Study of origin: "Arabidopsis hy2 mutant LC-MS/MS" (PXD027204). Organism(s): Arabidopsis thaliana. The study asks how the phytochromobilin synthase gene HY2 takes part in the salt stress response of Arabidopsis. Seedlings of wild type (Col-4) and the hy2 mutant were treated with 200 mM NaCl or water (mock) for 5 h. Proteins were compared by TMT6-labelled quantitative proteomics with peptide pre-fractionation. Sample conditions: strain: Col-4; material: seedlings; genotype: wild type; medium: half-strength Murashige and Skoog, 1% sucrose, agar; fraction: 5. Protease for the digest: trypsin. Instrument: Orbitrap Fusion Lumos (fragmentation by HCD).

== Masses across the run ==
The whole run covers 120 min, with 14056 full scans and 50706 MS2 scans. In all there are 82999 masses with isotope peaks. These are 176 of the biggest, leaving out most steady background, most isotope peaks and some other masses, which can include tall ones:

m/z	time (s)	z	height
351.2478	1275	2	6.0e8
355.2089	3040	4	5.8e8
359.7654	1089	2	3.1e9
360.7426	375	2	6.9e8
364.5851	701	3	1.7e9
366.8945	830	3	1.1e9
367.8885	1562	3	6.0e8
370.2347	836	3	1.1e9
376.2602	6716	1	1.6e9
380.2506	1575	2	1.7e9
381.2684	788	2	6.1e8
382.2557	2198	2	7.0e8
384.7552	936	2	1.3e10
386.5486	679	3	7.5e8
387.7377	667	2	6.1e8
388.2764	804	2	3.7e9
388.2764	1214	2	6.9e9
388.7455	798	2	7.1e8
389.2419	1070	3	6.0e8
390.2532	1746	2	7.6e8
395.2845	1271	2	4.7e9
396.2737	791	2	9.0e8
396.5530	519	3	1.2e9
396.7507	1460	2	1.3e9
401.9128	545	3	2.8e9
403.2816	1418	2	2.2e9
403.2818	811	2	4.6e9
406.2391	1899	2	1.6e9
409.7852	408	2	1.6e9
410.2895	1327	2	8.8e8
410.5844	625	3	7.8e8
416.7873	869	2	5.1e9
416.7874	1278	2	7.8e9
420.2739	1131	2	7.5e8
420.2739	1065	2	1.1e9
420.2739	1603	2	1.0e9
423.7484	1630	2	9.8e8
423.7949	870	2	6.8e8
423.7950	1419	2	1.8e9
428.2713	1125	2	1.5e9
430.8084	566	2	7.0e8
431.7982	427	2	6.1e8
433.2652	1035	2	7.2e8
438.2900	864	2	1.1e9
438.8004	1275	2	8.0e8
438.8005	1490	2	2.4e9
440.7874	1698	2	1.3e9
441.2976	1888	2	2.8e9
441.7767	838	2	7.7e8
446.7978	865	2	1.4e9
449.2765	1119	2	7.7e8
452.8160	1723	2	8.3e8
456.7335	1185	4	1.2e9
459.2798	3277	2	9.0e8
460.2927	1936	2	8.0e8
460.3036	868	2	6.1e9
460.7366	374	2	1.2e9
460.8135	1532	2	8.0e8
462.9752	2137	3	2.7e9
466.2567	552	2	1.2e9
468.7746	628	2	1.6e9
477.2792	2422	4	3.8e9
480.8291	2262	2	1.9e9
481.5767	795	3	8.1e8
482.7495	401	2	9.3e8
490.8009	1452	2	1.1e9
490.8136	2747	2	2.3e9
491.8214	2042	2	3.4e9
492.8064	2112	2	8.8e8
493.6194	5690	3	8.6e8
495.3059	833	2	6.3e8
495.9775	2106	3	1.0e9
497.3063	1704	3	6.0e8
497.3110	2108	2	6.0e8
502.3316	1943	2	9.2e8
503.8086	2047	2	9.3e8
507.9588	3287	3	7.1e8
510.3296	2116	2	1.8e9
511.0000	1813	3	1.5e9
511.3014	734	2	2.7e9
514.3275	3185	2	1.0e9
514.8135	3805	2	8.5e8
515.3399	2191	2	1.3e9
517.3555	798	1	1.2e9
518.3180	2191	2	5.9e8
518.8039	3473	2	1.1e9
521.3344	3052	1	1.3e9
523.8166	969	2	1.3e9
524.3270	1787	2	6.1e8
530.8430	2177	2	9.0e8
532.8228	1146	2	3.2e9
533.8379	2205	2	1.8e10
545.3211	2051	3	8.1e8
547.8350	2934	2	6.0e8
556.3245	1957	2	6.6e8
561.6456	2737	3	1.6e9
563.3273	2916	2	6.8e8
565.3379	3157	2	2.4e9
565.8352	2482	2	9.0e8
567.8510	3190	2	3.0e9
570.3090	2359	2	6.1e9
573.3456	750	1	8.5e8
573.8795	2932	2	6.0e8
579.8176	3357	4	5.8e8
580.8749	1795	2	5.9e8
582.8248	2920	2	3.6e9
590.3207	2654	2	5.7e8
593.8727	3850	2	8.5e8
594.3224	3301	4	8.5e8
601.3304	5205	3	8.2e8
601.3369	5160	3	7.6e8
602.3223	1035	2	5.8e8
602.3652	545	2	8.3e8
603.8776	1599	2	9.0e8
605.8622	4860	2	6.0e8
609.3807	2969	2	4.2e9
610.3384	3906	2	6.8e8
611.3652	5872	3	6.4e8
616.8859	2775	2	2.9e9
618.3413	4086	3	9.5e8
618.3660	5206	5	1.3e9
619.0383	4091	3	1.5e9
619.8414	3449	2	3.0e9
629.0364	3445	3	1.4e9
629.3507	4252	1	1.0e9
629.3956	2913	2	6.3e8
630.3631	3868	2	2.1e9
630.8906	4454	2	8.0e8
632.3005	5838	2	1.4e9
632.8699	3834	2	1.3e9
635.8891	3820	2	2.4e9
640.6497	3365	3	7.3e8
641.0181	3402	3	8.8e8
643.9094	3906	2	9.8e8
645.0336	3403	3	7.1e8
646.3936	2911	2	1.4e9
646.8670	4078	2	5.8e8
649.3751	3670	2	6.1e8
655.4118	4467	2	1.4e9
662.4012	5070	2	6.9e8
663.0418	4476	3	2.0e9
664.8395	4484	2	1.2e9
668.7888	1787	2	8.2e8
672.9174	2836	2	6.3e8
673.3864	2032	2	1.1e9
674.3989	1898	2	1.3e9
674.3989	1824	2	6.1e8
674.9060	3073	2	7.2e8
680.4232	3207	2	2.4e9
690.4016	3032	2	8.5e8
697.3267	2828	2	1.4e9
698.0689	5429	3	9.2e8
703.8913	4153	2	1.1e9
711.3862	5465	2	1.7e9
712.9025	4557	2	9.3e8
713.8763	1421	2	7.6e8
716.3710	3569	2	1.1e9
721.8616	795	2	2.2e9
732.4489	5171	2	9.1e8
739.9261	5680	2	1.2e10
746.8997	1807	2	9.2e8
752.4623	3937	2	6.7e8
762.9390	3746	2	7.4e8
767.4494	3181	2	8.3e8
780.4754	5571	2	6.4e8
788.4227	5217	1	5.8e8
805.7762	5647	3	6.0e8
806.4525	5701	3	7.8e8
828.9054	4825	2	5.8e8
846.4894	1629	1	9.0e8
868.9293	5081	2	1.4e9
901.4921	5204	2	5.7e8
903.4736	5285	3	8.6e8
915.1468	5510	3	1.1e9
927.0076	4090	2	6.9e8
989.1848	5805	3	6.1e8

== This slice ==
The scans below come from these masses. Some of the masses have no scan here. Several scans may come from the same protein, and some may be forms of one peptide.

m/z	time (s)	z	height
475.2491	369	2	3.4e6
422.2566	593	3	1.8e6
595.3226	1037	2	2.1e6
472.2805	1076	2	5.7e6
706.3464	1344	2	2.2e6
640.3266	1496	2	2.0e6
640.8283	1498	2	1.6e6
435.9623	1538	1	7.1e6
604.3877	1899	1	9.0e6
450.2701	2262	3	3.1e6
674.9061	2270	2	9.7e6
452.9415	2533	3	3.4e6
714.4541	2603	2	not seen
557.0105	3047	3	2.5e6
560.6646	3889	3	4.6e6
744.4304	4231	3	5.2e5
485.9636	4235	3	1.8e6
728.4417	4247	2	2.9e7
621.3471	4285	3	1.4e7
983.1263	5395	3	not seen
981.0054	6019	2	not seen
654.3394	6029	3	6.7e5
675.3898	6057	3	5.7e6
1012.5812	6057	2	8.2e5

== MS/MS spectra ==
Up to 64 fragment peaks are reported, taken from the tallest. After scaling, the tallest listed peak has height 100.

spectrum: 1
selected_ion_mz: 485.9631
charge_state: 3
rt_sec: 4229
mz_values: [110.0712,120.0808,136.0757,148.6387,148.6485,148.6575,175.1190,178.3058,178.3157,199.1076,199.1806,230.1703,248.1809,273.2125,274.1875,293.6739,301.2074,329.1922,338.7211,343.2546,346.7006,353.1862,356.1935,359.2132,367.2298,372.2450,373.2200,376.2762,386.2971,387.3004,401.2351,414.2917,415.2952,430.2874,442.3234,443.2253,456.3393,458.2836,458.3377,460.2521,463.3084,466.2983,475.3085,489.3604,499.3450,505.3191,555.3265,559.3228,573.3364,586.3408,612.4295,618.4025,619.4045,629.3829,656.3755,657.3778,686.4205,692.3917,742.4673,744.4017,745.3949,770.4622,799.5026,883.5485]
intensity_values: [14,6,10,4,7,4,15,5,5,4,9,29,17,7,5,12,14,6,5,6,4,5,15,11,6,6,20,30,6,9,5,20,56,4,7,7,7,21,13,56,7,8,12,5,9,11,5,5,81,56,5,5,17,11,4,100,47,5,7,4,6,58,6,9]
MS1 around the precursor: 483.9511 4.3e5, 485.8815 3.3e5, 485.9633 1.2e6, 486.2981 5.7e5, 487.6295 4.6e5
Fragment ions:
175.1190	y1 +R
373.2200	y3 +PT
460.2521	y4 +S
573.3364	y5 +L
686.4205	y6 +I
799.5026	y7 +L
359.2132	b1 +(+229.16)-E
458.2836	b2 +V
586.3408	b3 +Q
657.3778	b4 +A
770.4622	b5 +L
883.5485	b6 +I
356.1935	y3-NH3
443.2253	y4-NH3
555.3265	y5-H2O
430.2874	a2
629.3829	a4
742.4673	a5
199.1076	internal-PT
230.1703	whole tag
Candidate: (+229.16)-EVQALILSPTR (confident, 99%)
From: Eukaryotic initiation factor 4A-III homolog (EIF4A3, Q94A52)

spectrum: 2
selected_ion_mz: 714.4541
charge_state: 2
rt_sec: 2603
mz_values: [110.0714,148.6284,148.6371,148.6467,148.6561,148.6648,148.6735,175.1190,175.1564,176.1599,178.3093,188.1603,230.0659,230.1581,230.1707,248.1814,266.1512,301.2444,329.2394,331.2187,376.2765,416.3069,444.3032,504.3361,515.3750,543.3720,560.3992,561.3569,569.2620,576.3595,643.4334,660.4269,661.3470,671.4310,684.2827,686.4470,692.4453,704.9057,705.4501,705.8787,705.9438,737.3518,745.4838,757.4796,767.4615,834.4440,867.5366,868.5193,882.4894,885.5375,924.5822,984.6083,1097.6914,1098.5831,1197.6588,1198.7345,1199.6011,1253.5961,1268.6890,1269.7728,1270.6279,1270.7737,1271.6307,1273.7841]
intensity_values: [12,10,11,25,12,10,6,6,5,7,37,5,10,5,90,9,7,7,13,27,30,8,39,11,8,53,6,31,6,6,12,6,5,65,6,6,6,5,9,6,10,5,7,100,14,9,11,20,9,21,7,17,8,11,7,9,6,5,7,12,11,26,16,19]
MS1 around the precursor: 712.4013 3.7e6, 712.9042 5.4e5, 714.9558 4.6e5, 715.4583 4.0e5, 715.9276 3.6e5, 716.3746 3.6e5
Fragment ions:
376.2765	y1 +K(+229.16)
504.3361	y2 +Q
561.3569	y3 +G
660.4269	y4 +V
757.4796	y5 +P
885.5375	y6 +Q
984.6083	y7 +V
1097.6914	y8 +L
331.2187	b1 +(+229.16)-T
444.3032	b2 +L
543.3720	b3 +V
671.4310	b4 +Q
924.5822	b7 +PVG
868.5193	y6-NH3
416.3069	a2
515.3750	a3
643.4334	a4
705.4501	precursor-H2O++
705.9438	precursor-NH3++
230.1707	whole tag
Candidate: (+229.16)-TLVQPVGQK(+229.16) (confident, 99%)
From: U1-type domain-containing protein (C24_LOCUS3623, A0A5S9WJE2)

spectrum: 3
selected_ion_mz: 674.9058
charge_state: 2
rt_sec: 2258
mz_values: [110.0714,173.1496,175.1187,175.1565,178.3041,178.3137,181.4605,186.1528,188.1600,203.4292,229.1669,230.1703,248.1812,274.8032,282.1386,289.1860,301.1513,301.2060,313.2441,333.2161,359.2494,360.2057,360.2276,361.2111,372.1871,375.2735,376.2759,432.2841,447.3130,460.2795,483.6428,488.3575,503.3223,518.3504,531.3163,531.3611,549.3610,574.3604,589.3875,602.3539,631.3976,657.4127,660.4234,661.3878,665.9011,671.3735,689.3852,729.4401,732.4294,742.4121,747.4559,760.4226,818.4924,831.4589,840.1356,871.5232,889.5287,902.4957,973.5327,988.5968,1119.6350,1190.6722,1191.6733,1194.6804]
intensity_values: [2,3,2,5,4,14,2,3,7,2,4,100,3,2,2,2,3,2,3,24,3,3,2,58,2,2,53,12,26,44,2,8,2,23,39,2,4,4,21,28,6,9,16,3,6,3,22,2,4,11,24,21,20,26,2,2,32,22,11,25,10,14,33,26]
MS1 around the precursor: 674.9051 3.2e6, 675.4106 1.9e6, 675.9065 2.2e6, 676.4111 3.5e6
Fragment ions:
376.2759	y1 +K(+229.16)
447.3130	y2 +A
518.3504	y3 +A
589.3875	y4 +A
660.4234	y5 +A
747.4559	y6 +S
818.4924	y7 +A
889.5287	y8 +A
988.5968	y9 +V
361.2111	b1 +(+229.16)-M
460.2795	b2 +V
531.3163	b3 +A
602.3539	b4 +A
689.3852	b5 +S
760.4226	b6 +A
831.4589	b7 +A
902.4957	b8 +A
973.5327	b9 +A
359.2494	y1-NH3
729.4401	y6-H2O
871.5232	y8-H2O
671.3735	b5-H2O
742.4121	b6-H2O
333.2161	a1
432.2841	a2
503.3223	a3
574.3604	a4
661.3878	a5
732.4294	a6
665.9011	precursor-H2O++
301.1513	internal-AASA
230.1703	whole tag
Candidate: (+229.16)-MVAASAAAAK(+229.16) (confident, 99%)
From: DUF7725 domain-containing protein (Q9FJC2)

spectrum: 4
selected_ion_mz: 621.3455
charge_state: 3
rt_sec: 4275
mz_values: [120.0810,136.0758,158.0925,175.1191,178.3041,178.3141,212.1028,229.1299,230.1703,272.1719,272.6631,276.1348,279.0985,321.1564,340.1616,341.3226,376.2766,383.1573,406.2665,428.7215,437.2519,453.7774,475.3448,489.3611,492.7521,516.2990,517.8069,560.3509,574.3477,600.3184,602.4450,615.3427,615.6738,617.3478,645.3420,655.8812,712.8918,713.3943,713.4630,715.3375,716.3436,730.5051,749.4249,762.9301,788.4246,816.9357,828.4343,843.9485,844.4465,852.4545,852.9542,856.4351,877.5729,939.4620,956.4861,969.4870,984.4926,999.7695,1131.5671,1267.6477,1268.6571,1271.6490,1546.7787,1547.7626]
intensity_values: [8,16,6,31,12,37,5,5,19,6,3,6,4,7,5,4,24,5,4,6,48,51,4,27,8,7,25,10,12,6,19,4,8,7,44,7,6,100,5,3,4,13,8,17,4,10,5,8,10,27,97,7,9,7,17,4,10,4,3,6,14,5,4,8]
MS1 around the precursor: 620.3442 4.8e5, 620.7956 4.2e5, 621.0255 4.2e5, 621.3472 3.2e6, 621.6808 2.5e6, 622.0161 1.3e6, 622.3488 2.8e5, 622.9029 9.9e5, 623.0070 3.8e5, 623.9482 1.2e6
Fragment ions:
175.1191	y1 +R
437.2519	y3 +VY
715.3375	y5 +YD
828.4343	y6 +I
956.4861	y7 +Q
788.4246	y10++ +FK(+229.16)D
453.7774	b4++
517.8069	b5++ +Q
574.3477	b6++ +I
655.8812	b7++ +Y
713.3943	b8++ +D
762.9301	b9++ +V
158.0925	y1-NH3
321.1564	y2-NH3
939.4620	y7-NH3
406.2665	a2
615.3427	precursor-H2O+++
615.6738	precursor-NH3+++
279.0985	internal-YD
120.0810	immonium F
136.0758	immonium Y
230.1703	whole tag
Candidate: (+229.16)-GFK(+229.16)DQIYDVYR (confident, 99%)
From: Eukaryotic initiation factor 4A-III homolog (EIF4A3, Q94A52)

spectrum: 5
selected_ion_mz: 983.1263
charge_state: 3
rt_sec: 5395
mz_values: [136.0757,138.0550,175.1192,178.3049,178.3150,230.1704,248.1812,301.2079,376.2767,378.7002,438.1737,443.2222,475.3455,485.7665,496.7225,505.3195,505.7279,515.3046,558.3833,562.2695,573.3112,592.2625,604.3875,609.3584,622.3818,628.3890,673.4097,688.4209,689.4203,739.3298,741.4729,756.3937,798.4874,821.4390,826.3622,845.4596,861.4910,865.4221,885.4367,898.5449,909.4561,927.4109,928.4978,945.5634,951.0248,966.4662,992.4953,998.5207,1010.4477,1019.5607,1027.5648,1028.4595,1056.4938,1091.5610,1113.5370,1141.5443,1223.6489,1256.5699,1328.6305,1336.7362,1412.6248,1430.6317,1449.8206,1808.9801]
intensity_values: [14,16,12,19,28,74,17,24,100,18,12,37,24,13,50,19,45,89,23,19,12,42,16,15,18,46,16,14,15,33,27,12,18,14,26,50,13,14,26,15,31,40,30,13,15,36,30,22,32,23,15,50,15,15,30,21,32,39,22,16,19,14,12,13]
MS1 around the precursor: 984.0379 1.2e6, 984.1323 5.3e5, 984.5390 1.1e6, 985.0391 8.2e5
Fragment ions:
175.1192	y1 +R
573.3112	y6
865.4221	y8 +EY
966.4662	y9 +T
1113.5370	y10 +F
1328.6305	y12 +SQ
609.3584	b3 +(+229.16)-HEI
756.3937	b4 +M(+15.99)
378.7002	b4++
885.4367	b5 +E
443.2222	b5++
998.5207	b6 +I
821.4390	b5-CH4SO
136.0757	immonium Y
230.1704	whole tag
Candidate: (+229.16)-HEIM(+15.99)EIQSNYESQFTEYANAAAR (probable, 90%)
From: DUF7725 domain-containing protein (Q9FJC2)
Looks chimeric with: (+229.16)-AVDIIGFGTGAEVEK(+229.16) [z=2] - y1 376.2767, y2 505.3195, b3 515.3046, y3 604.3875, b4 628.3890, b5 741.4729, y6 861.4910, b7 945.5634, y8 1019.5607, y10 1223.6489, y11 1336.7362, y12 1449.8206

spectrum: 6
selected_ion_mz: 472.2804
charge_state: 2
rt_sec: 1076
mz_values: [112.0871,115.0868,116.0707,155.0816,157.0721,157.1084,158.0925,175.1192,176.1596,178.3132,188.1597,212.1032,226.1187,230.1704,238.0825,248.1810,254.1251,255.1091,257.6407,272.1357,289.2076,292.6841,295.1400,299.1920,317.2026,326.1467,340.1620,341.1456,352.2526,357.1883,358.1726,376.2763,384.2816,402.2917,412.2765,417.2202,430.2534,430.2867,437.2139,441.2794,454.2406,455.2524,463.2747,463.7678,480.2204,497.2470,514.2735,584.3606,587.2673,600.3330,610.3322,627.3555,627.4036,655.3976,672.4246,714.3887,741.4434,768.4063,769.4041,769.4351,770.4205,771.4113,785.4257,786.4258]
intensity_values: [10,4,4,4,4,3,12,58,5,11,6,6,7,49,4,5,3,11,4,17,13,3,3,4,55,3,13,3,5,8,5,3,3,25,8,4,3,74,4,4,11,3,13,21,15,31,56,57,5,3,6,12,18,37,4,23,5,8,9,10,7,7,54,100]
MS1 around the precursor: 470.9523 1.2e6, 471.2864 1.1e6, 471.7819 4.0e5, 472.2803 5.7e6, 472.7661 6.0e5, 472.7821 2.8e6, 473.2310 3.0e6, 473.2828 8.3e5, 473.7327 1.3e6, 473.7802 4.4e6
Fragment ions:
175.1192	y1 +R
417.2202	y4 +GAN
514.2735	y5 +P
257.6407	y5++
627.3555	y6 +L
317.2026	b1 +(+229.16)-S
430.2867	b2 +L
584.3606	b4 +PG
655.3976	b5 +A
769.4351	b6 +N
157.1084	y1-H2O
158.0925	y1-NH3
272.1357	y2-NH3
497.2470	y5-NH3
610.3322	y6-NH3
412.2765	b2-H2O
289.2076	a1
402.2917	a2
627.4036	a5
741.4434	a6
463.2747	precursor-H2O++
463.7678	precursor-NH3++
155.0816	internal-PG
226.1187	internal-PGA
340.1620	internal-PGAN
112.0871	immonium R-NH3
230.1704	whole tag
Candidate: (+229.16)-SLPGANR (confident, 99%)
From: Bifunctional riboflavin kinase/FMN phosphatase (FHY, Q84MD8)

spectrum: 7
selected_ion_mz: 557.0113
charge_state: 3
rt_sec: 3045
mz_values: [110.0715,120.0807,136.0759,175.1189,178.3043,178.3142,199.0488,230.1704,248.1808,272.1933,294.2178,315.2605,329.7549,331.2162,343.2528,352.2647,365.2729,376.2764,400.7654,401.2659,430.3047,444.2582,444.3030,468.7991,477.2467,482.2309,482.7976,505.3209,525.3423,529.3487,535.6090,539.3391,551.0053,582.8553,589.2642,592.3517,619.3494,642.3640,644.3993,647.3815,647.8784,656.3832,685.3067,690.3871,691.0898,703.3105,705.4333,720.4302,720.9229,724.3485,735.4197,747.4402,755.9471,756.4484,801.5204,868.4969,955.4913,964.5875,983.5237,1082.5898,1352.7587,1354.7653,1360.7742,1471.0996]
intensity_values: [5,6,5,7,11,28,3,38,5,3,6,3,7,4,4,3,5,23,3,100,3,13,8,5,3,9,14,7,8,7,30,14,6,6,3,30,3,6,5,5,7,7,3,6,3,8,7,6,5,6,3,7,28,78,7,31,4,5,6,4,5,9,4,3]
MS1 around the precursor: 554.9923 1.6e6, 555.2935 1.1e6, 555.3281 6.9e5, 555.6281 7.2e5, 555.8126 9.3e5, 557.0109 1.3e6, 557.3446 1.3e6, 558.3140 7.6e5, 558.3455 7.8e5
Fragment ions:
376.2764	y1 +K(+229.16)
505.3209	y2 +E
592.3517	y3 +S
705.4333	y4 +L
868.4969	y5 +Y
983.5237	y6 +D
1082.5898	y7 +V
294.2178	b1++ +(+229.16)-K(+229.16)
801.5204	b3 +VD
401.2659	b3++
964.5875	b4 +Y
482.7976	b4++
539.3391	b5++ +L
582.8553	b6++ +S
647.3815	b7++ +E
551.0053	precursor-H2O+++
136.0759	immonium Y
230.1704	whole tag
647.8784	b7++ 13C
Candidate: (+229.16)-K(+229.16)VDYLSEK(+229.16) (likely, 65%); or (+229.16)-K(+229.16)VDYISEK(+229.16) (unlikely, 35%)
These differ only by I and L, which have the same mass.
From: Eukaryotic initiation factor 4A-III homolog (EIF4A3, Q94A52)

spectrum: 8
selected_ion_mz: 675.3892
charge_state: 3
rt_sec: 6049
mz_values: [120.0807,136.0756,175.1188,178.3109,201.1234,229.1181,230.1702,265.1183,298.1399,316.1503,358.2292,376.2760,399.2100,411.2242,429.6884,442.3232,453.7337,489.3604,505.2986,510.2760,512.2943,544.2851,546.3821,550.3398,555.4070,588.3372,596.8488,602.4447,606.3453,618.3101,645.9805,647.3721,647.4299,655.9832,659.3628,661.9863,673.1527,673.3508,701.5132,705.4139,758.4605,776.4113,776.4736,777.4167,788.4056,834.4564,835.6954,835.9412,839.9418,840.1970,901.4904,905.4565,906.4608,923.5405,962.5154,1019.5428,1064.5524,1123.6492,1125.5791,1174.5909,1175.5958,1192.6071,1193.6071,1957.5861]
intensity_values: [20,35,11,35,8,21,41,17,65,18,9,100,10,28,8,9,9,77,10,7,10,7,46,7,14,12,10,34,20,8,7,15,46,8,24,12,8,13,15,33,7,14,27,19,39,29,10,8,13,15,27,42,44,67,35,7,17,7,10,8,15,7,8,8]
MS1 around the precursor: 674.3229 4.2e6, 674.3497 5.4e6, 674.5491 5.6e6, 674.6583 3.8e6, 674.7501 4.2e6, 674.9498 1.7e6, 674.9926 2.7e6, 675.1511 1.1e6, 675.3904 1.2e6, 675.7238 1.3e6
Fragment ions:
376.2760	y1 +K(+229.16)
489.3604	y2 +I
602.4447	y3 +L
701.5132	y4 +V
358.2292	b1 +(+229.16)-Q
505.2986	b2 +F
647.3721	b4 +AA
776.4113	b5 +E
905.4565	b6 +E
1192.6071	b9 +ISS
1174.5909	b9-H2O
120.0807	immonium F
230.1702	whole tag
906.4608	b6 13C
1193.6071	b9 13C
Candidate: (+229.16)-QFAAEEISSMVLIK(+229.16) (confident, 99%)
From: Heat shock 70 kDa protein 2 (HSP70-2, P22954) (or a close relative)

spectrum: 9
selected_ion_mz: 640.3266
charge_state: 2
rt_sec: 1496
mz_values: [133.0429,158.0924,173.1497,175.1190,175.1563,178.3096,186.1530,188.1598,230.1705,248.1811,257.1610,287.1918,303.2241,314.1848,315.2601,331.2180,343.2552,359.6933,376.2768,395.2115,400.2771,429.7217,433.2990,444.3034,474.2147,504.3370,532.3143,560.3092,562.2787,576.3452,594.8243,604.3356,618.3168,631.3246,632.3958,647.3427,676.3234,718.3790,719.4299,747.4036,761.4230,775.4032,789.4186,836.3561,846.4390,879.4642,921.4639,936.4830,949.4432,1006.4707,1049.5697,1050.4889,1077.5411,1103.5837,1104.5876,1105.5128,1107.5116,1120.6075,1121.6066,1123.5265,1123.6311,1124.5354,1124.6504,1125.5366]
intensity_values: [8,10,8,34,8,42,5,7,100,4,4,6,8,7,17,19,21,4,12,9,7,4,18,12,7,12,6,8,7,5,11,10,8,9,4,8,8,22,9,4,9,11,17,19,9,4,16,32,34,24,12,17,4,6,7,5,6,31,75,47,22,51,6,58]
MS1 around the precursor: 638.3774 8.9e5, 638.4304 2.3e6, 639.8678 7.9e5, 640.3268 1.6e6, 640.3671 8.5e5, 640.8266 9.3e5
Fragment ions:
175.1190	y1 +R
562.2787	y5
676.3234	y6 +N
836.3561	y7 +C(+57.02)
331.2180	b1 +(+229.16)-T
444.3034	b2 +L
604.3356	b3 +C(+57.02)
718.3790	b4 +N
789.4186	b5 +A
949.4432	b6 +C(+57.02)
1006.4707	b7 +G
158.0924	y1-NH3
257.1610	y2-NH3
314.1848	y3-NH3
474.2147	y4-NH3
303.2241	a1
576.3452	a3
761.4230	a5
631.3246	precursor-H2O++
133.0429	immonium C(cam)
230.1705	whole tag
Candidate: (+229.16)-TLC(+57.02)NAC(+57.02)GVR (confident, 99%)
From: GATA transcription factor 10 (GATA10, Q8VZP4) (or a close relative)
Looks chimeric with: (+229.16)-IGC(+57.02)SQAGK(+229.16) [z=2] - y1 376.2768, b2 400.2771, y2 433.2990, y3 504.3370, b3 560.3092, y4 632.3958, b4 647.3427, y5 719.4299, b5 775.4032, b6 846.4390, y6 879.4642, y7 936.4830

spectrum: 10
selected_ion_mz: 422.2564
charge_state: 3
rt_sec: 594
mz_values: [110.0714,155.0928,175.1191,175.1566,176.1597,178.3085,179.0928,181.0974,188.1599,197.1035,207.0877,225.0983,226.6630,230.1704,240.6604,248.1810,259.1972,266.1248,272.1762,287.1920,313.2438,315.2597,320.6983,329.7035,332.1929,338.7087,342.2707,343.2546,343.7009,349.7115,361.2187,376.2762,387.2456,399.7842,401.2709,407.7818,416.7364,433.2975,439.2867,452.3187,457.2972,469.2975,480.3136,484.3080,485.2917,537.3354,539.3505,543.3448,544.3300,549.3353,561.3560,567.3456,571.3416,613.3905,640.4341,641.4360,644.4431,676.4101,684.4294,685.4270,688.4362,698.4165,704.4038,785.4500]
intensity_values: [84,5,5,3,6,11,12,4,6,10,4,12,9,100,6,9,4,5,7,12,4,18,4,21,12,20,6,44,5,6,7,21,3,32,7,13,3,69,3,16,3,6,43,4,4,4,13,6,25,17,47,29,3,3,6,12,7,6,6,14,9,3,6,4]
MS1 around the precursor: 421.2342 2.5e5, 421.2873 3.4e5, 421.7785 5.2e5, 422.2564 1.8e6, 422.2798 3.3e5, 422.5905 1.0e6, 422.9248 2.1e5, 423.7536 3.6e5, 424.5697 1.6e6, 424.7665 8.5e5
Fragment ions:
376.2762	y1 +K(+229.16)
433.2975	y2 +G
561.3560	y3 +Q
698.4165	y4 +H
349.7115	y4++
785.4500	y5 +S
343.2546	b1 +(+229.16)-L
480.3136	b2 +H
240.6604	b2++
567.3456	b3 +S
704.4038	b4 +H
416.7364	b5++ +Q
543.3448	y3-H2O
544.3300	y3-NH3
549.3353	b3-H2O
343.7009	b4-H2O++
315.2597	a1
452.3187	a2
539.3505	a3
676.4101	a4
197.1035	internal-HS-CO
207.0877	internal-HS-H2O
225.0983	internal-HS
266.1248	internal-HQ
110.0714	immonium H
230.1704	whole tag
Candidate: (+229.16)-LHSHQGK(+229.16) (confident, 99%)
From: Sucrose synthase 1 (SUS1, P49040)

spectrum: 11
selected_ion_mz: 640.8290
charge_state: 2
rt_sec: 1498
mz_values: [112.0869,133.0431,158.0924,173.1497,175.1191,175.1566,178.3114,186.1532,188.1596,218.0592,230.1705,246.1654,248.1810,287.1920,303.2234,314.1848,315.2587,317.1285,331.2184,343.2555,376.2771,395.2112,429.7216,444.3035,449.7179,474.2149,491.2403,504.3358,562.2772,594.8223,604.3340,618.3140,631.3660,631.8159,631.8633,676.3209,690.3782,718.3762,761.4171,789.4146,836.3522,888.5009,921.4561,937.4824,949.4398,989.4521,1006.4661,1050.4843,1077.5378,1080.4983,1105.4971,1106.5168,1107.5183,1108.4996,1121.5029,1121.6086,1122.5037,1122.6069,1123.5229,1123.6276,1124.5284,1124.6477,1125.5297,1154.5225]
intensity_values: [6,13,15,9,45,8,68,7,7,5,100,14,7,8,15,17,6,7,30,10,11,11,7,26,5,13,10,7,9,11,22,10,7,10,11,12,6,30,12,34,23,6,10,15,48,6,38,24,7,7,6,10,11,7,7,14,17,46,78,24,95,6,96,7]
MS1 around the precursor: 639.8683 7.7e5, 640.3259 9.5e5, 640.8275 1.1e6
Fragment ions:
175.1191	y1 +R
491.2403	y4 +C(+57.02)GV
562.2772	y5 +A
676.3209	y6 +N
836.3522	y7 +C(+57.02)
331.2184	b1 +(+229.16)-T
444.3035	b2 +L
604.3340	b3 +C(+57.02)
718.3762	b4 +N
789.4146	b5 +A
949.4398	b6 +C(+57.02)
1006.4661	b7 +G
158.0924	y1-NH3
314.1848	y3-NH3
474.2149	y4-NH3
303.2234	a1
690.3782	a4
761.4171	a5
921.4561	a6
631.8159	precursor-NH3++
317.1285	internal-C(+57.02)GV
112.0869	immonium R-NH3
133.0431	immonium C(cam)
230.1705	whole tag
Candidate: (+229.16)-TLC(+57.02)NAC(+57.02)GVR via the M+1 peak (confident, 99%)
From: GATA transcription factor 10 (GATA10, Q8VZP4) (or a close relative)

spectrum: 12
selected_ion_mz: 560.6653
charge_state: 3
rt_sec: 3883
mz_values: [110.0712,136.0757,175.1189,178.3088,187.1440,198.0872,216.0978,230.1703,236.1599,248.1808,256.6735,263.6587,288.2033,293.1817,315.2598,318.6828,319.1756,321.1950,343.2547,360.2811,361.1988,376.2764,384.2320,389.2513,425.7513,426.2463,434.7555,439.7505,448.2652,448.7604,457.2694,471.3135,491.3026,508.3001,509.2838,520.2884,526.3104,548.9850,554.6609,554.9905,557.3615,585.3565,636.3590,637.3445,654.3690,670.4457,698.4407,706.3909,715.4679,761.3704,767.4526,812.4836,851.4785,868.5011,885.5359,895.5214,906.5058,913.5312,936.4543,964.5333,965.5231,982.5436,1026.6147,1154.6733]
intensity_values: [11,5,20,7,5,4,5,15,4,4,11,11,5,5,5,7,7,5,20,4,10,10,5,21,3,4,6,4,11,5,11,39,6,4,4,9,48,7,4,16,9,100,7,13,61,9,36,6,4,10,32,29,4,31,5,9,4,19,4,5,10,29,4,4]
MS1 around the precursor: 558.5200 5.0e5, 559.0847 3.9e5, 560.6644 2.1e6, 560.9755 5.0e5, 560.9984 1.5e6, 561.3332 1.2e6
Fragment ions:
175.1189	y1 +R
288.2033	y2 +L
389.2513	y3 +T
526.3104	y4 +H
263.6587	y4++
654.3690	y5 +Q
767.4526	y6 +L
384.2320	y6++
868.5011	y7 +T
434.7555	y7++
982.5436	y8 +N
343.2547	b1 +(+229.16)-I
471.3135	b2 +Q
585.3565	b3 +N
698.4407	b4 +L
812.4836	b5 +N
913.5312	b6 +T
1026.6147	b7 +L
1154.6733	b8 +Q
508.3001	y4-H2O
509.2838	y4-NH3
636.3590	y5-H2O
637.3445	y5-NH3
318.6828	y5-H2O++
319.1756	y5-NH3++
851.4785	y7-NH3
425.7513	y7-H2O++
964.5333	y8-H2O
965.5231	y8-NH3
895.5214	b6-H2O
315.2598	a1
557.3615	a3
670.4457	a4
885.5359	a6
554.6609	precursor-H2O+++
554.9905	precursor-NH3+++
198.0872	internal-NT-H2O
216.0978	internal-NT
110.0712	immonium H
230.1703	whole tag
Candidate: (+229.16)-IQNLNTLQHTLR (confident, 99%)
From: Sucrose synthase 1 (SUS1, P49040)

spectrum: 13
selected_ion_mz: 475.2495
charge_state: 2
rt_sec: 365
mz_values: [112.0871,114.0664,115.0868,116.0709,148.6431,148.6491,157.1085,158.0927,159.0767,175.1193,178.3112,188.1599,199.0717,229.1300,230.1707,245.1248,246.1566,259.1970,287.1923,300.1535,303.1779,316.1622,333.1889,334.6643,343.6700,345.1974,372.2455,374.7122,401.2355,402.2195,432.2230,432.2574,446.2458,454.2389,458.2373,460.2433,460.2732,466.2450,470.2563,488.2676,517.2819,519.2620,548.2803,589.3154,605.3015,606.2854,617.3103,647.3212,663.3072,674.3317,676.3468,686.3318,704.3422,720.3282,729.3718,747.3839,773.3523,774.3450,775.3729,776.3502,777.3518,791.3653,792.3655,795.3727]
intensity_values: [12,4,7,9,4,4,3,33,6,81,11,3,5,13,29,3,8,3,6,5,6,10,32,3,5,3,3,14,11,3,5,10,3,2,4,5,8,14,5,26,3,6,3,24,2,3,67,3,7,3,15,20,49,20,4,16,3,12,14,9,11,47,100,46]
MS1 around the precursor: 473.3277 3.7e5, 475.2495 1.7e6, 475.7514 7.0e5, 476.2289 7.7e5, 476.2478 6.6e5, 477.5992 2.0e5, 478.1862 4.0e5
Fragment ions:
175.1193	y1 +R
246.1566	y2 +A
333.1889	y3 +S
606.2854	y6 +GSE
663.3072	y7 +G
287.1923	b1 +(+229.16)-G
401.2355	b3 +GG
488.2676	b4 +S
617.3103	b5 +E
704.3422	b6 +S
775.3729	b7 +A
157.1085	y1-H2O
158.0927	y1-NH3
229.1300	y2-NH3
316.1622	y3-NH3
470.2563	b4-H2O
686.3318	b6-H2O
259.1970	a1
460.2732	a4
589.3154	a5
676.3468	a6
747.3839	a7
466.2450	precursor-H2O++
159.0767	internal-SA
112.0871	immonium R-NH3
230.1707	whole tag
Candidate: (+229.16)-GGGSESAR (confident, 99%)
From: Plant UBX domain-containing protein 10 (PUX10, Q9M0N1)

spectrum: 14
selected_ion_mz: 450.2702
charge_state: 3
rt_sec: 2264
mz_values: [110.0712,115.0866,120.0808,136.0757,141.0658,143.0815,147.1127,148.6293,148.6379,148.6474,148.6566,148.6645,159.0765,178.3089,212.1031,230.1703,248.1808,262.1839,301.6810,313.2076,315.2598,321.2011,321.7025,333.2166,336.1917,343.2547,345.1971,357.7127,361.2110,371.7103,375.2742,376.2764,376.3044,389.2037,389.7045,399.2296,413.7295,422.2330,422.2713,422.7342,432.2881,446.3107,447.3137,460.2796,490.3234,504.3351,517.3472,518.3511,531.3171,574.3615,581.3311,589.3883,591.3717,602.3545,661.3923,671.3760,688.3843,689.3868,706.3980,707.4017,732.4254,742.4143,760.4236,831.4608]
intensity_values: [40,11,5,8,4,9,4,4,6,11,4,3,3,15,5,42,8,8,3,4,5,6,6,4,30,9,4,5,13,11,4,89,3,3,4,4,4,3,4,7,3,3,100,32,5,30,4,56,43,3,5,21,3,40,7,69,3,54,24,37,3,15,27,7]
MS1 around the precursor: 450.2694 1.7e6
Same neutral mass as scan 3, at another charge and at about the same time. Shared peaks include scan 3's b4, b5, b6, b7, y1, y2, y3 and y4.
Fragment ions:
376.2764	y1 +K(+229.16)
447.3137	y2 +A
518.3511	y3 +A
589.3883	y4 +A
361.2110	b1 +(+229.16)-M
460.2796	b2 +V
531.3171	b3 +A
602.3545	b4 +A
689.3868	b5 +S
760.4236	b6 +A
831.4608	b7 +A
671.3760	b5-H2O
742.4143	b6-H2O
333.2166	a1
432.2881	a2
574.3615	a4
661.3923	a5
732.4254	a6
115.0866	internal-AA-CO
141.0658	internal-AS-H2O
143.0815	internal-AA
159.0765	internal-AS
230.1703	whole tag
Candidate: (+229.16)-MVAASAAAAK(+229.16) (probable, 90%)
From: DUF7725 domain-containing protein (Q9FJC2)

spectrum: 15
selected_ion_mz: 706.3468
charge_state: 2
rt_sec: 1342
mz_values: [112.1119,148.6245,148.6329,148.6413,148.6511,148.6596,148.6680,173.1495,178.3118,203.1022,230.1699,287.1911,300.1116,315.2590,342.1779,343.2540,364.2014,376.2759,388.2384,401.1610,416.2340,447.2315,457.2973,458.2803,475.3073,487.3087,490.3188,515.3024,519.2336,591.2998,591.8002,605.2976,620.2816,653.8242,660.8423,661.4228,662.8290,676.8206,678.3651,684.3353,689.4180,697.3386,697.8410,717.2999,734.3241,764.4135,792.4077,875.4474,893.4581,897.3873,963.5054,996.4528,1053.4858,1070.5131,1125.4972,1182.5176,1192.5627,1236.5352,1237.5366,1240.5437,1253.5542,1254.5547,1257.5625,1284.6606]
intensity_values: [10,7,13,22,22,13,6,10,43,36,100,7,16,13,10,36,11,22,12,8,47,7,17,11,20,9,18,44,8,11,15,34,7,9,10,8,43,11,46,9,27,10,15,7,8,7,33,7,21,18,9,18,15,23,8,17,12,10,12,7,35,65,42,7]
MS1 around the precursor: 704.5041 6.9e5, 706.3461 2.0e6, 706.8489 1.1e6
Fragment ions:
203.1022	y2 +PS
519.2336	y4 +C(+57.02)R
620.2816	y5 +T
734.3241	y6 +N
897.3873	y7 +Y
996.4528	y8 +V
1125.4972	y9 +E
287.1911	b1 +(+229.16)-G
416.2340	b2 +E
515.3024	b3 +V
678.3651	b4 +Y
792.4077	b5 +N
893.4581	b6 +T
1053.4858	b7 +C(+57.02)
605.2976	b8++ +R
653.8242	b9++ +P
342.1779	y3-NH3
717.2999	y6-NH3
875.4474	b6-H2O
1192.5627	b8-NH3
388.2384	a2
487.3087	a3
764.4135	a5
697.3386	precursor-H2O++
230.1699	whole tag
697.8410	precursor-H2O++ 13C
Candidate: (+229.16)-GEVYNTC(+57.02)RPS (confident, 99%)
From: F27F5.22 (Q9MAJ5)

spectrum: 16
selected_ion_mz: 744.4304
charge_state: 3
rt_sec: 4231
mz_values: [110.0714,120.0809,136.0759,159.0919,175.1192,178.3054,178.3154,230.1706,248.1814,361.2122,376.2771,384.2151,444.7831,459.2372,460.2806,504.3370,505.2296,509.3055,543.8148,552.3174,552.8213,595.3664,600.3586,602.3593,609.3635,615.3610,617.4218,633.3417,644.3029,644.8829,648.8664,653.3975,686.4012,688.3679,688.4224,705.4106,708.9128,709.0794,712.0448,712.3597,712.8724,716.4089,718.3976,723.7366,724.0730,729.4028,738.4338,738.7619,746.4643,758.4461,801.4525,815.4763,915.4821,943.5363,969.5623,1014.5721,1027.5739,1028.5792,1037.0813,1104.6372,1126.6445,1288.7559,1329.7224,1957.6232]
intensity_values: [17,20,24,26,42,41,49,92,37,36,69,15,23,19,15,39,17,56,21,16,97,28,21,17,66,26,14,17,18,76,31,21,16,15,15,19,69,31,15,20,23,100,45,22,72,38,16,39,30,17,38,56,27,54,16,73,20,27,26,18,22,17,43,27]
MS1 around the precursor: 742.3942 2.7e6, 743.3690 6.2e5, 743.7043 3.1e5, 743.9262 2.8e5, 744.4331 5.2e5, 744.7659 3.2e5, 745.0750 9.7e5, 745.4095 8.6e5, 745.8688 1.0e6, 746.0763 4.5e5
Fragment ions:
175.1192	y1 +R
615.3610	y6
716.4089	y7 +T
815.4763	y8 +V
943.5363	y9 +Q
1014.5721	y10 +A
444.7831	b4++
509.3055	b5++ +E
1104.6372	b6 +S
552.8213	b6++
609.3635	b7++ +I
1288.7559	b8 +A
644.8829	b8++
708.9128	b9++ +Q
758.4461	b10++ +V
543.8148	b6-H2O++
600.3586	b7-H2O++
738.4338	precursor-H2O+++
738.7619	precursor-NH3+++
230.1706	whole tag
Candidate: (+229.16)-K(+229.16)TAEESIAQVTAANIAR (confident, 99%)
From: Protein HESO1 (HESO1, Q5XET5)
Looks chimeric with: (+229.16)-MVAAAQPIPGFR [z=2] - b2 460.2806, b4 602.3593, y6 686.4012, b6 801.4525, y10 1027.5739, y11 1126.6445

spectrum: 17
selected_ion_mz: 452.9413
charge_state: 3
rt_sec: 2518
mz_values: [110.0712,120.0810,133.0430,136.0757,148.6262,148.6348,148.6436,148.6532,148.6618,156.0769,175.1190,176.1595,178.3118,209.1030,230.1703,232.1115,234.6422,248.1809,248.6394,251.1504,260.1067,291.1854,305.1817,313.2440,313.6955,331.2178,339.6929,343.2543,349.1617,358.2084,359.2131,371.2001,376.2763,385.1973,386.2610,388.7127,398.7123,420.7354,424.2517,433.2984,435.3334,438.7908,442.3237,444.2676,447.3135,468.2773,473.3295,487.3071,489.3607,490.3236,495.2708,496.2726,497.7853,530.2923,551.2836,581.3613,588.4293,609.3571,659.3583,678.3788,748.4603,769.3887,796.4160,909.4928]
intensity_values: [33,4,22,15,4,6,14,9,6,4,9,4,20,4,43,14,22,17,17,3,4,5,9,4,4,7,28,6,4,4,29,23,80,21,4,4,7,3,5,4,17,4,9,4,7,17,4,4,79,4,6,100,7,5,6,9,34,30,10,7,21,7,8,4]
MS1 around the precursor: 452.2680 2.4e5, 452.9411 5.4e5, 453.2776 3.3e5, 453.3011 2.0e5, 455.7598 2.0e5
Fragment ions:
376.2763	y1 +K(+229.16)
489.3607	y2 +L
588.4293	y3 +V
748.4603	y4 +C(+57.02)
359.2131	b1 +(+229.16)-E
496.2726	b2 +H
248.6394	b2++
609.3571	b3 +L
305.1817	b3++
769.3887	b4 +C(+57.02)
385.1973	b4++
331.2178	a1
468.2773	a2
581.3613	a3
232.1115	internal-C(+57.02)V-CO
251.1504	internal-HL
260.1067	internal-C(+57.02)V
110.0712	immonium H
133.0430	immonium C(cam)
230.1703	whole tag
Candidate: (+229.16)-EHLC(+57.02)VLK(+229.16) (confident, 99%)
From: Sucrose synthase 1 (SUS1, P49040) (or a close relative)

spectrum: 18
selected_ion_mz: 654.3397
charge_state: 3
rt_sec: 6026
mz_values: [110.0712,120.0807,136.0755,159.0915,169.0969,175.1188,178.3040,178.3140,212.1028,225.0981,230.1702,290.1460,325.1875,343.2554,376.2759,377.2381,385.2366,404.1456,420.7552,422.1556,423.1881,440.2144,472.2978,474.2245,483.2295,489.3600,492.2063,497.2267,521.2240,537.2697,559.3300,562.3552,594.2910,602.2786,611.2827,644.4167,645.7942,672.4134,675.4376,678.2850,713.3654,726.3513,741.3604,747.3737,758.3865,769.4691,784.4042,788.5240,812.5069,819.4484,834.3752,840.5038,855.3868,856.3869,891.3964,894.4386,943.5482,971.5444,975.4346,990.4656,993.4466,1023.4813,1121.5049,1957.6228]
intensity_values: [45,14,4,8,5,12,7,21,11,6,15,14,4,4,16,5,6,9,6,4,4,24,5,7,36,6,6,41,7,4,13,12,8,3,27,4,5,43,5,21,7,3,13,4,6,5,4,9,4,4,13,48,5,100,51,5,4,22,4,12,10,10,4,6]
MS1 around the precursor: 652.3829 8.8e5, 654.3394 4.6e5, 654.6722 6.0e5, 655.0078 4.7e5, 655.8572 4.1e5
Fragment ions:
175.1188	y1 +R
290.1460	y2 +D
492.2063	y4 +SD
678.2850	y5 +W
834.3752	y7 +GV
891.3964	y8 +G
990.4656	y9 +V
1121.5049	y10 +M
343.2554	b1 +(+229.16)-L
472.2978	b2 +E
559.3300	b3 +S
672.4134	b4 +L
769.4691	b5 +P
840.5038	b6 +A
971.5444	b7 +M
644.4167	a4
812.5069	a6
943.5482	a7
159.0915	immonium W
230.1702	whole tag
Candidate: (+229.16)-LESLPAMVGGVWSDDR (confident, 99%)
From: Importin subunit alpha-2 (IMPA2, F4JL11)

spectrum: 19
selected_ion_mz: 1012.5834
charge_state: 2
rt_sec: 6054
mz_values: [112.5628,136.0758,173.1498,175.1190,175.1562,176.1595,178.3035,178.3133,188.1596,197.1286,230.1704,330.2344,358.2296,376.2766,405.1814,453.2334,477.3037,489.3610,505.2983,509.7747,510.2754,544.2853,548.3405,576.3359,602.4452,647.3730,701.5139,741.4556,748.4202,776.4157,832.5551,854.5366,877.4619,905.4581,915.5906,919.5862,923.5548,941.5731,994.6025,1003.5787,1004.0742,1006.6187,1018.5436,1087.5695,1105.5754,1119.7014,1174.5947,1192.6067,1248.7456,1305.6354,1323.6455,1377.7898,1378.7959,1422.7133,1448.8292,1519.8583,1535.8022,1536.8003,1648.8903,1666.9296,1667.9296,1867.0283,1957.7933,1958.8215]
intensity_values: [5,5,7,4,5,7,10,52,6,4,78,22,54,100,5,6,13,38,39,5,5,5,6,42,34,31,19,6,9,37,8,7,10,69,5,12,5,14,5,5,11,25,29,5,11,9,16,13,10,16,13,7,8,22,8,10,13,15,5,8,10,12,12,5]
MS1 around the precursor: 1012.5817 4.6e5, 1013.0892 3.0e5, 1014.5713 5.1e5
Same neutral mass as scan 8, at another charge and at about the same time. Shared peaks include that scan's b4, b5, b6, b9, y1, y2, y3 and y4.
Fragment ions:
376.2766	y1 +K(+229.16)
489.3610	y2 +I
602.4452	y3 +L
701.5139	y4 +V
832.5551	y5 +M
919.5862	y6 +S
1006.6187	y7 +S
1119.7014	y8 +I
1248.7456	y9 +E
1377.7898	y10 +E
1448.8292	y11 +A
1519.8583	y12 +A
1666.9296	y13 +F
358.2296	b1 +(+229.16)-Q
505.2983	b2 +F
576.3359	b3 +A
647.3730	b4 +A
776.4157	b5 +E
905.4581	b6 +E
1018.5436	b7 +I
1105.5754	b8 +S
1192.6067	b9 +S
1323.6455	b10 +M
1422.7133	b11 +V
1535.8022	b12 +L
1648.8903	b13 +I
1087.5695	b8-H2O
1174.5947	b9-H2O
1305.6354	b10-H2O
330.2344	a1
477.3037	a2
548.3405	a3
748.4202	a5
877.4619	a6
1003.5787	precursor-H2O++
1004.0742	precursor-NH3++
405.1814	internal-SSMV
230.1704	whole tag
1378.7959	y10 13C
1536.8003	b12 13C
1667.9296	y13 13C
Candidate: (+229.16)-QFAAEEISSMVLIK(+229.16) (confident, 99%)
From: Heat shock 70 kDa protein 2 (HSP70-2, P22954) (or a close relative)

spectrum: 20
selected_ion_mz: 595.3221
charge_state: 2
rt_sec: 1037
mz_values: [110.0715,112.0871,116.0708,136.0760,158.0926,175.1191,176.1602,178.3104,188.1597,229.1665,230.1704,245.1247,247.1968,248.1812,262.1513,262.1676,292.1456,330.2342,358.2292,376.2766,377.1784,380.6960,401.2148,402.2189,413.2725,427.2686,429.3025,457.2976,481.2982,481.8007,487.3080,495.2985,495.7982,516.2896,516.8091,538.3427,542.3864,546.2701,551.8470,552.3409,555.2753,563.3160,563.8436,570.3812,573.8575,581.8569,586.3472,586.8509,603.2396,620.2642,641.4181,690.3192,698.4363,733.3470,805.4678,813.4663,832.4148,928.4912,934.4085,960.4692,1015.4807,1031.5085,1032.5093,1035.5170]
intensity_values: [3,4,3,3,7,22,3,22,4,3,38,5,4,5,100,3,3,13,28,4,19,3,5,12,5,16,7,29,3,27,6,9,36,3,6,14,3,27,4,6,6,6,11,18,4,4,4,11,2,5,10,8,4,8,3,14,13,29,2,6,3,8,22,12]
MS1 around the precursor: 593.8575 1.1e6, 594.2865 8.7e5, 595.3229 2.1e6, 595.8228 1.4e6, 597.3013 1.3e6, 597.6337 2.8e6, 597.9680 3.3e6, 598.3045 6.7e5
Fragment ions:
175.1191	y1 +R
262.1513	y2 +S
377.1784	y3 +D
620.2642	y6 +AGD
733.3470	y7 +I
832.4148	y8 +V
358.2292	b1 +(+229.16)-Q
457.2976	b2 +V
570.3812	b3 +I
641.4181	b4 +A
698.4363	b5 +G
813.4663	b6 +D
928.4912	b7 +D
158.0926	y1-NH3
245.1247	y2-NH3
603.2396	y6-NH3
330.2342	a1
429.3025	a2
542.3864	a3
112.0871	immonium R-NH3
230.1704	whole tag
Candidate: (+229.16)-QVIAGDDSR (confident, 99%)
From: F27F5.22 (Q9MAJ5)

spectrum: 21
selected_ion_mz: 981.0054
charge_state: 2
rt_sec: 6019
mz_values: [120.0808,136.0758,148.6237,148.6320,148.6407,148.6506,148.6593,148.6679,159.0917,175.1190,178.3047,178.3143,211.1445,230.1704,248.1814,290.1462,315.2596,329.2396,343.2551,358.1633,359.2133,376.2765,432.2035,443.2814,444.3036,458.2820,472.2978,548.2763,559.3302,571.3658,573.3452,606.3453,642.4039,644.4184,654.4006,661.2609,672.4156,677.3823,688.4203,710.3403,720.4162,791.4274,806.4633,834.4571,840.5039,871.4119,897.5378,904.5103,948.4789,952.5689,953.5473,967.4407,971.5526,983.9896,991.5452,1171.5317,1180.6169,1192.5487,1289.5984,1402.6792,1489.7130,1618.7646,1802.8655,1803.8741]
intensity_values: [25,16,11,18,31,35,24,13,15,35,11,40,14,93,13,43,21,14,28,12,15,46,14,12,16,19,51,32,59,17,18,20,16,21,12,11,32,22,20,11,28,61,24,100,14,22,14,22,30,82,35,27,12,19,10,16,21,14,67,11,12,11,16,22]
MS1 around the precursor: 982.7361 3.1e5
The same neutral mass as scan 18, in a different charge state and at about the same time. The peaks in common include scan 18's b1, b2, b3, b4, b6, b7, y1 and y2.
Fragment ions:
175.1190	y1 +R
290.1462	y2 +D
1192.5487	y11
1289.5984	y12 +P
1402.6792	y13 +L
1489.7130	y14 +S
1618.7646	y15 +E
343.2551	b1 +(+229.16)-L
472.2978	b2 +E
559.3302	b3 +S
672.4156	b4 +L
840.5039	b6 +PA
971.5526	b7 +M
661.2609	y5-NH3
654.4006	b4-H2O
315.2596	a1
444.3036	a2
644.4184	a4
159.0917	immonium W
230.1704	whole tag
Candidate: (+229.16)-LESLPAMVGGVWSDDR (confident, 99%)
From: Importin subunit alpha-2 (IMPA2, F4JL11)

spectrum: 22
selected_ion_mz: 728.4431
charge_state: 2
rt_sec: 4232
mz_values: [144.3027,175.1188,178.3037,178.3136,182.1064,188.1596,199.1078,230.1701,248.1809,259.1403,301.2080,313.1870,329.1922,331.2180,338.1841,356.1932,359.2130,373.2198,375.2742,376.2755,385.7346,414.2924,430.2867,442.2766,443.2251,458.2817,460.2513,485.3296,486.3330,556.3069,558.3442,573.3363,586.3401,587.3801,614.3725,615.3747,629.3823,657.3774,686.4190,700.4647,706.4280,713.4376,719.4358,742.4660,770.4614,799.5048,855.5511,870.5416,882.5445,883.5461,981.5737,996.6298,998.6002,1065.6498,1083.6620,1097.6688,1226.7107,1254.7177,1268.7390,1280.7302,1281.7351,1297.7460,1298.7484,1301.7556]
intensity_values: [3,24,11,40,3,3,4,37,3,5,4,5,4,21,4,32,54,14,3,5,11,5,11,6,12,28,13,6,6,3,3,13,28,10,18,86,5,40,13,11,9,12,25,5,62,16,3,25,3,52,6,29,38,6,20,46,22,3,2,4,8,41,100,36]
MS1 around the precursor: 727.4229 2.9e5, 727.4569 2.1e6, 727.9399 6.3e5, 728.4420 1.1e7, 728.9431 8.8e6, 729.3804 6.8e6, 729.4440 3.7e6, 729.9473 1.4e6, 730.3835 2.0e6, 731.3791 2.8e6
Same neutral mass as scan 1, in a different charge state and at about the same time. Shared peaks include that scan's b5, b6, y1, y3, y4, y5, y6 and y7.
Fragment ions:
175.1188	y1 +R
373.2198	y3 +PT
460.2513	y4 +S
573.3363	y5 +L
686.4190	y6 +I
799.5048	y7 +L
870.5416	y8 +A
998.6002	y9 +Q
1097.6688	y10 +V
359.2130	b1 +(+229.16)-E
458.2817	b2 +V
586.3401	b3 +Q
657.3774	b4 +A
770.4614	b5 +L
883.5461	b6 +I
996.6298	b7 +L
1083.6620	b8 +S
259.1403	y2-NH3
356.1932	y3-NH3
443.2251	y4-NH3
556.3069	y5-NH3
981.5737	y9-NH3
1065.6498	b8-H2O
331.2180	a1
430.2867	a2
558.3442	a3
629.3823	a4
742.4660	a5
855.5511	a6
719.4358	precursor-H2O++
199.1078	internal-PT
313.1870	internal-QAL
230.1701	whole tag
Candidate: (+229.16)-EVQALILSPTR (confident, 99%)
From: Eukaryotic initiation factor 4A-III homolog (EIF4A3, Q94A52)

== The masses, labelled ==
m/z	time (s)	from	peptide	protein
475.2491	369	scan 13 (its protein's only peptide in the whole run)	(+229.16)-GGGSESAR	PUX10 (rests on one peptide)
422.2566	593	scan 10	(+229.16)-LHSHQGK(+229.16)	SUS1
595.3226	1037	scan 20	(+229.16)-QVIAGDDSR	F27F5.22 (Q9MAJ5)
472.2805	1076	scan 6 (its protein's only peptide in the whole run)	(+229.16)-SLPGANR	FHY (rests on one peptide)
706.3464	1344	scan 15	(+229.16)-GEVYNTC(+57.02)RPS	F27F5.22 (Q9MAJ5)
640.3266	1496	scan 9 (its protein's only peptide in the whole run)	(+229.16)-TLC(+57.02)NAC(+57.02)GVR	GATA10 (or a close relative) (rests on one peptide)
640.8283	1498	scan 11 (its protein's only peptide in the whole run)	(+229.16)-TLC(+57.02)NAC(+57.02)GVR via the M+1 peak	GATA10 (or a close relative) (rests on one peptide)
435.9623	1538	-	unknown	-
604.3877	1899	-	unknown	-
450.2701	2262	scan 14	(+229.16)-MVAASAAAAK(+229.16)	DUF7725 domain-containing protein (Q9FJC2)
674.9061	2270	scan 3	(+229.16)-MVAASAAAAK(+229.16)	DUF7725 domain-containing protein (Q9FJC2)
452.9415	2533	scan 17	(+229.16)-EHLC(+57.02)VLK(+229.16)	SUS1 (or a close relative)
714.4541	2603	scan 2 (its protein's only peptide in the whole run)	(+229.16)-TLVQPVGQK(+229.16)	U1-type domain-containing protein (A0A5S9WJE2) (rests on one peptide)
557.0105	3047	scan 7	(+229.16)-K(+229.16)VDYLSEK(+229.16) (I or L uncertain)	EIF4A3
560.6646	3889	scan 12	(+229.16)-IQNLNTLQHTLR	SUS1
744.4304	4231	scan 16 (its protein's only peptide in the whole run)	(+229.16)-K(+229.16)TAEESIAQVTAANIAR	HESO1 (rests on one peptide)
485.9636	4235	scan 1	(+229.16)-EVQALILSPTR	EIF4A3
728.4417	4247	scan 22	(+229.16)-EVQALILSPTR	EIF4A3
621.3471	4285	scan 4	(+229.16)-GFK(+229.16)DQIYDVYR	EIF4A3
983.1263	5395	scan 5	(+229.16)-HEIM(+15.99)EIQSNYESQFTEYANAAAR	DUF7725 domain-containing protein (Q9FJC2)
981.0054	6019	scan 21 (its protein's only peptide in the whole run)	(+229.16)-LESLPAMVGGVWSDDR	IMPA2 (rests on one peptide)
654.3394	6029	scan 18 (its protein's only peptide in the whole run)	(+229.16)-LESLPAMVGGVWSDDR	IMPA2 (rests on one peptide)
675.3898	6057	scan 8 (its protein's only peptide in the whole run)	(+229.16)-QFAAEEISSMVLIK(+229.16)	HSP70-2 (or a close relative) (rests on one peptide)
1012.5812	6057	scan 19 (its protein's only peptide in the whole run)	(+229.16)-QFAAEEISSMVLIK(+229.16)	HSP70-2 (or a close relative) (rests on one peptide)

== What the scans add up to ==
- Scans 1, 4, 7 and 22: 3 peptides of Eukaryotic initiation factor 4A-III homolog (EIF4A3, Q94A52). These scans cover residues 103-113, 193-203 and 286-293 of its 408 residues.
- Scans 3, 5 and 14: 2 peptides of DUF7725 domain-containing protein (Q9FJC2). These scans cover residues 140-162 and 663-672 of its 720 residues.
- Scans 10, 12 and 17: 3 peptides of Sucrose synthase 1 (SUS1, P49040). These scans cover residues 186-192, 200-211 and 562-568 of its 808 residues. 1 of the peptides could also come from a close relative.
- Scans 15 and 20: 2 peptides of F27F5.22 (Q9MAJ5). These scans cover residues 379-387 and 678-687 of its 687 residues.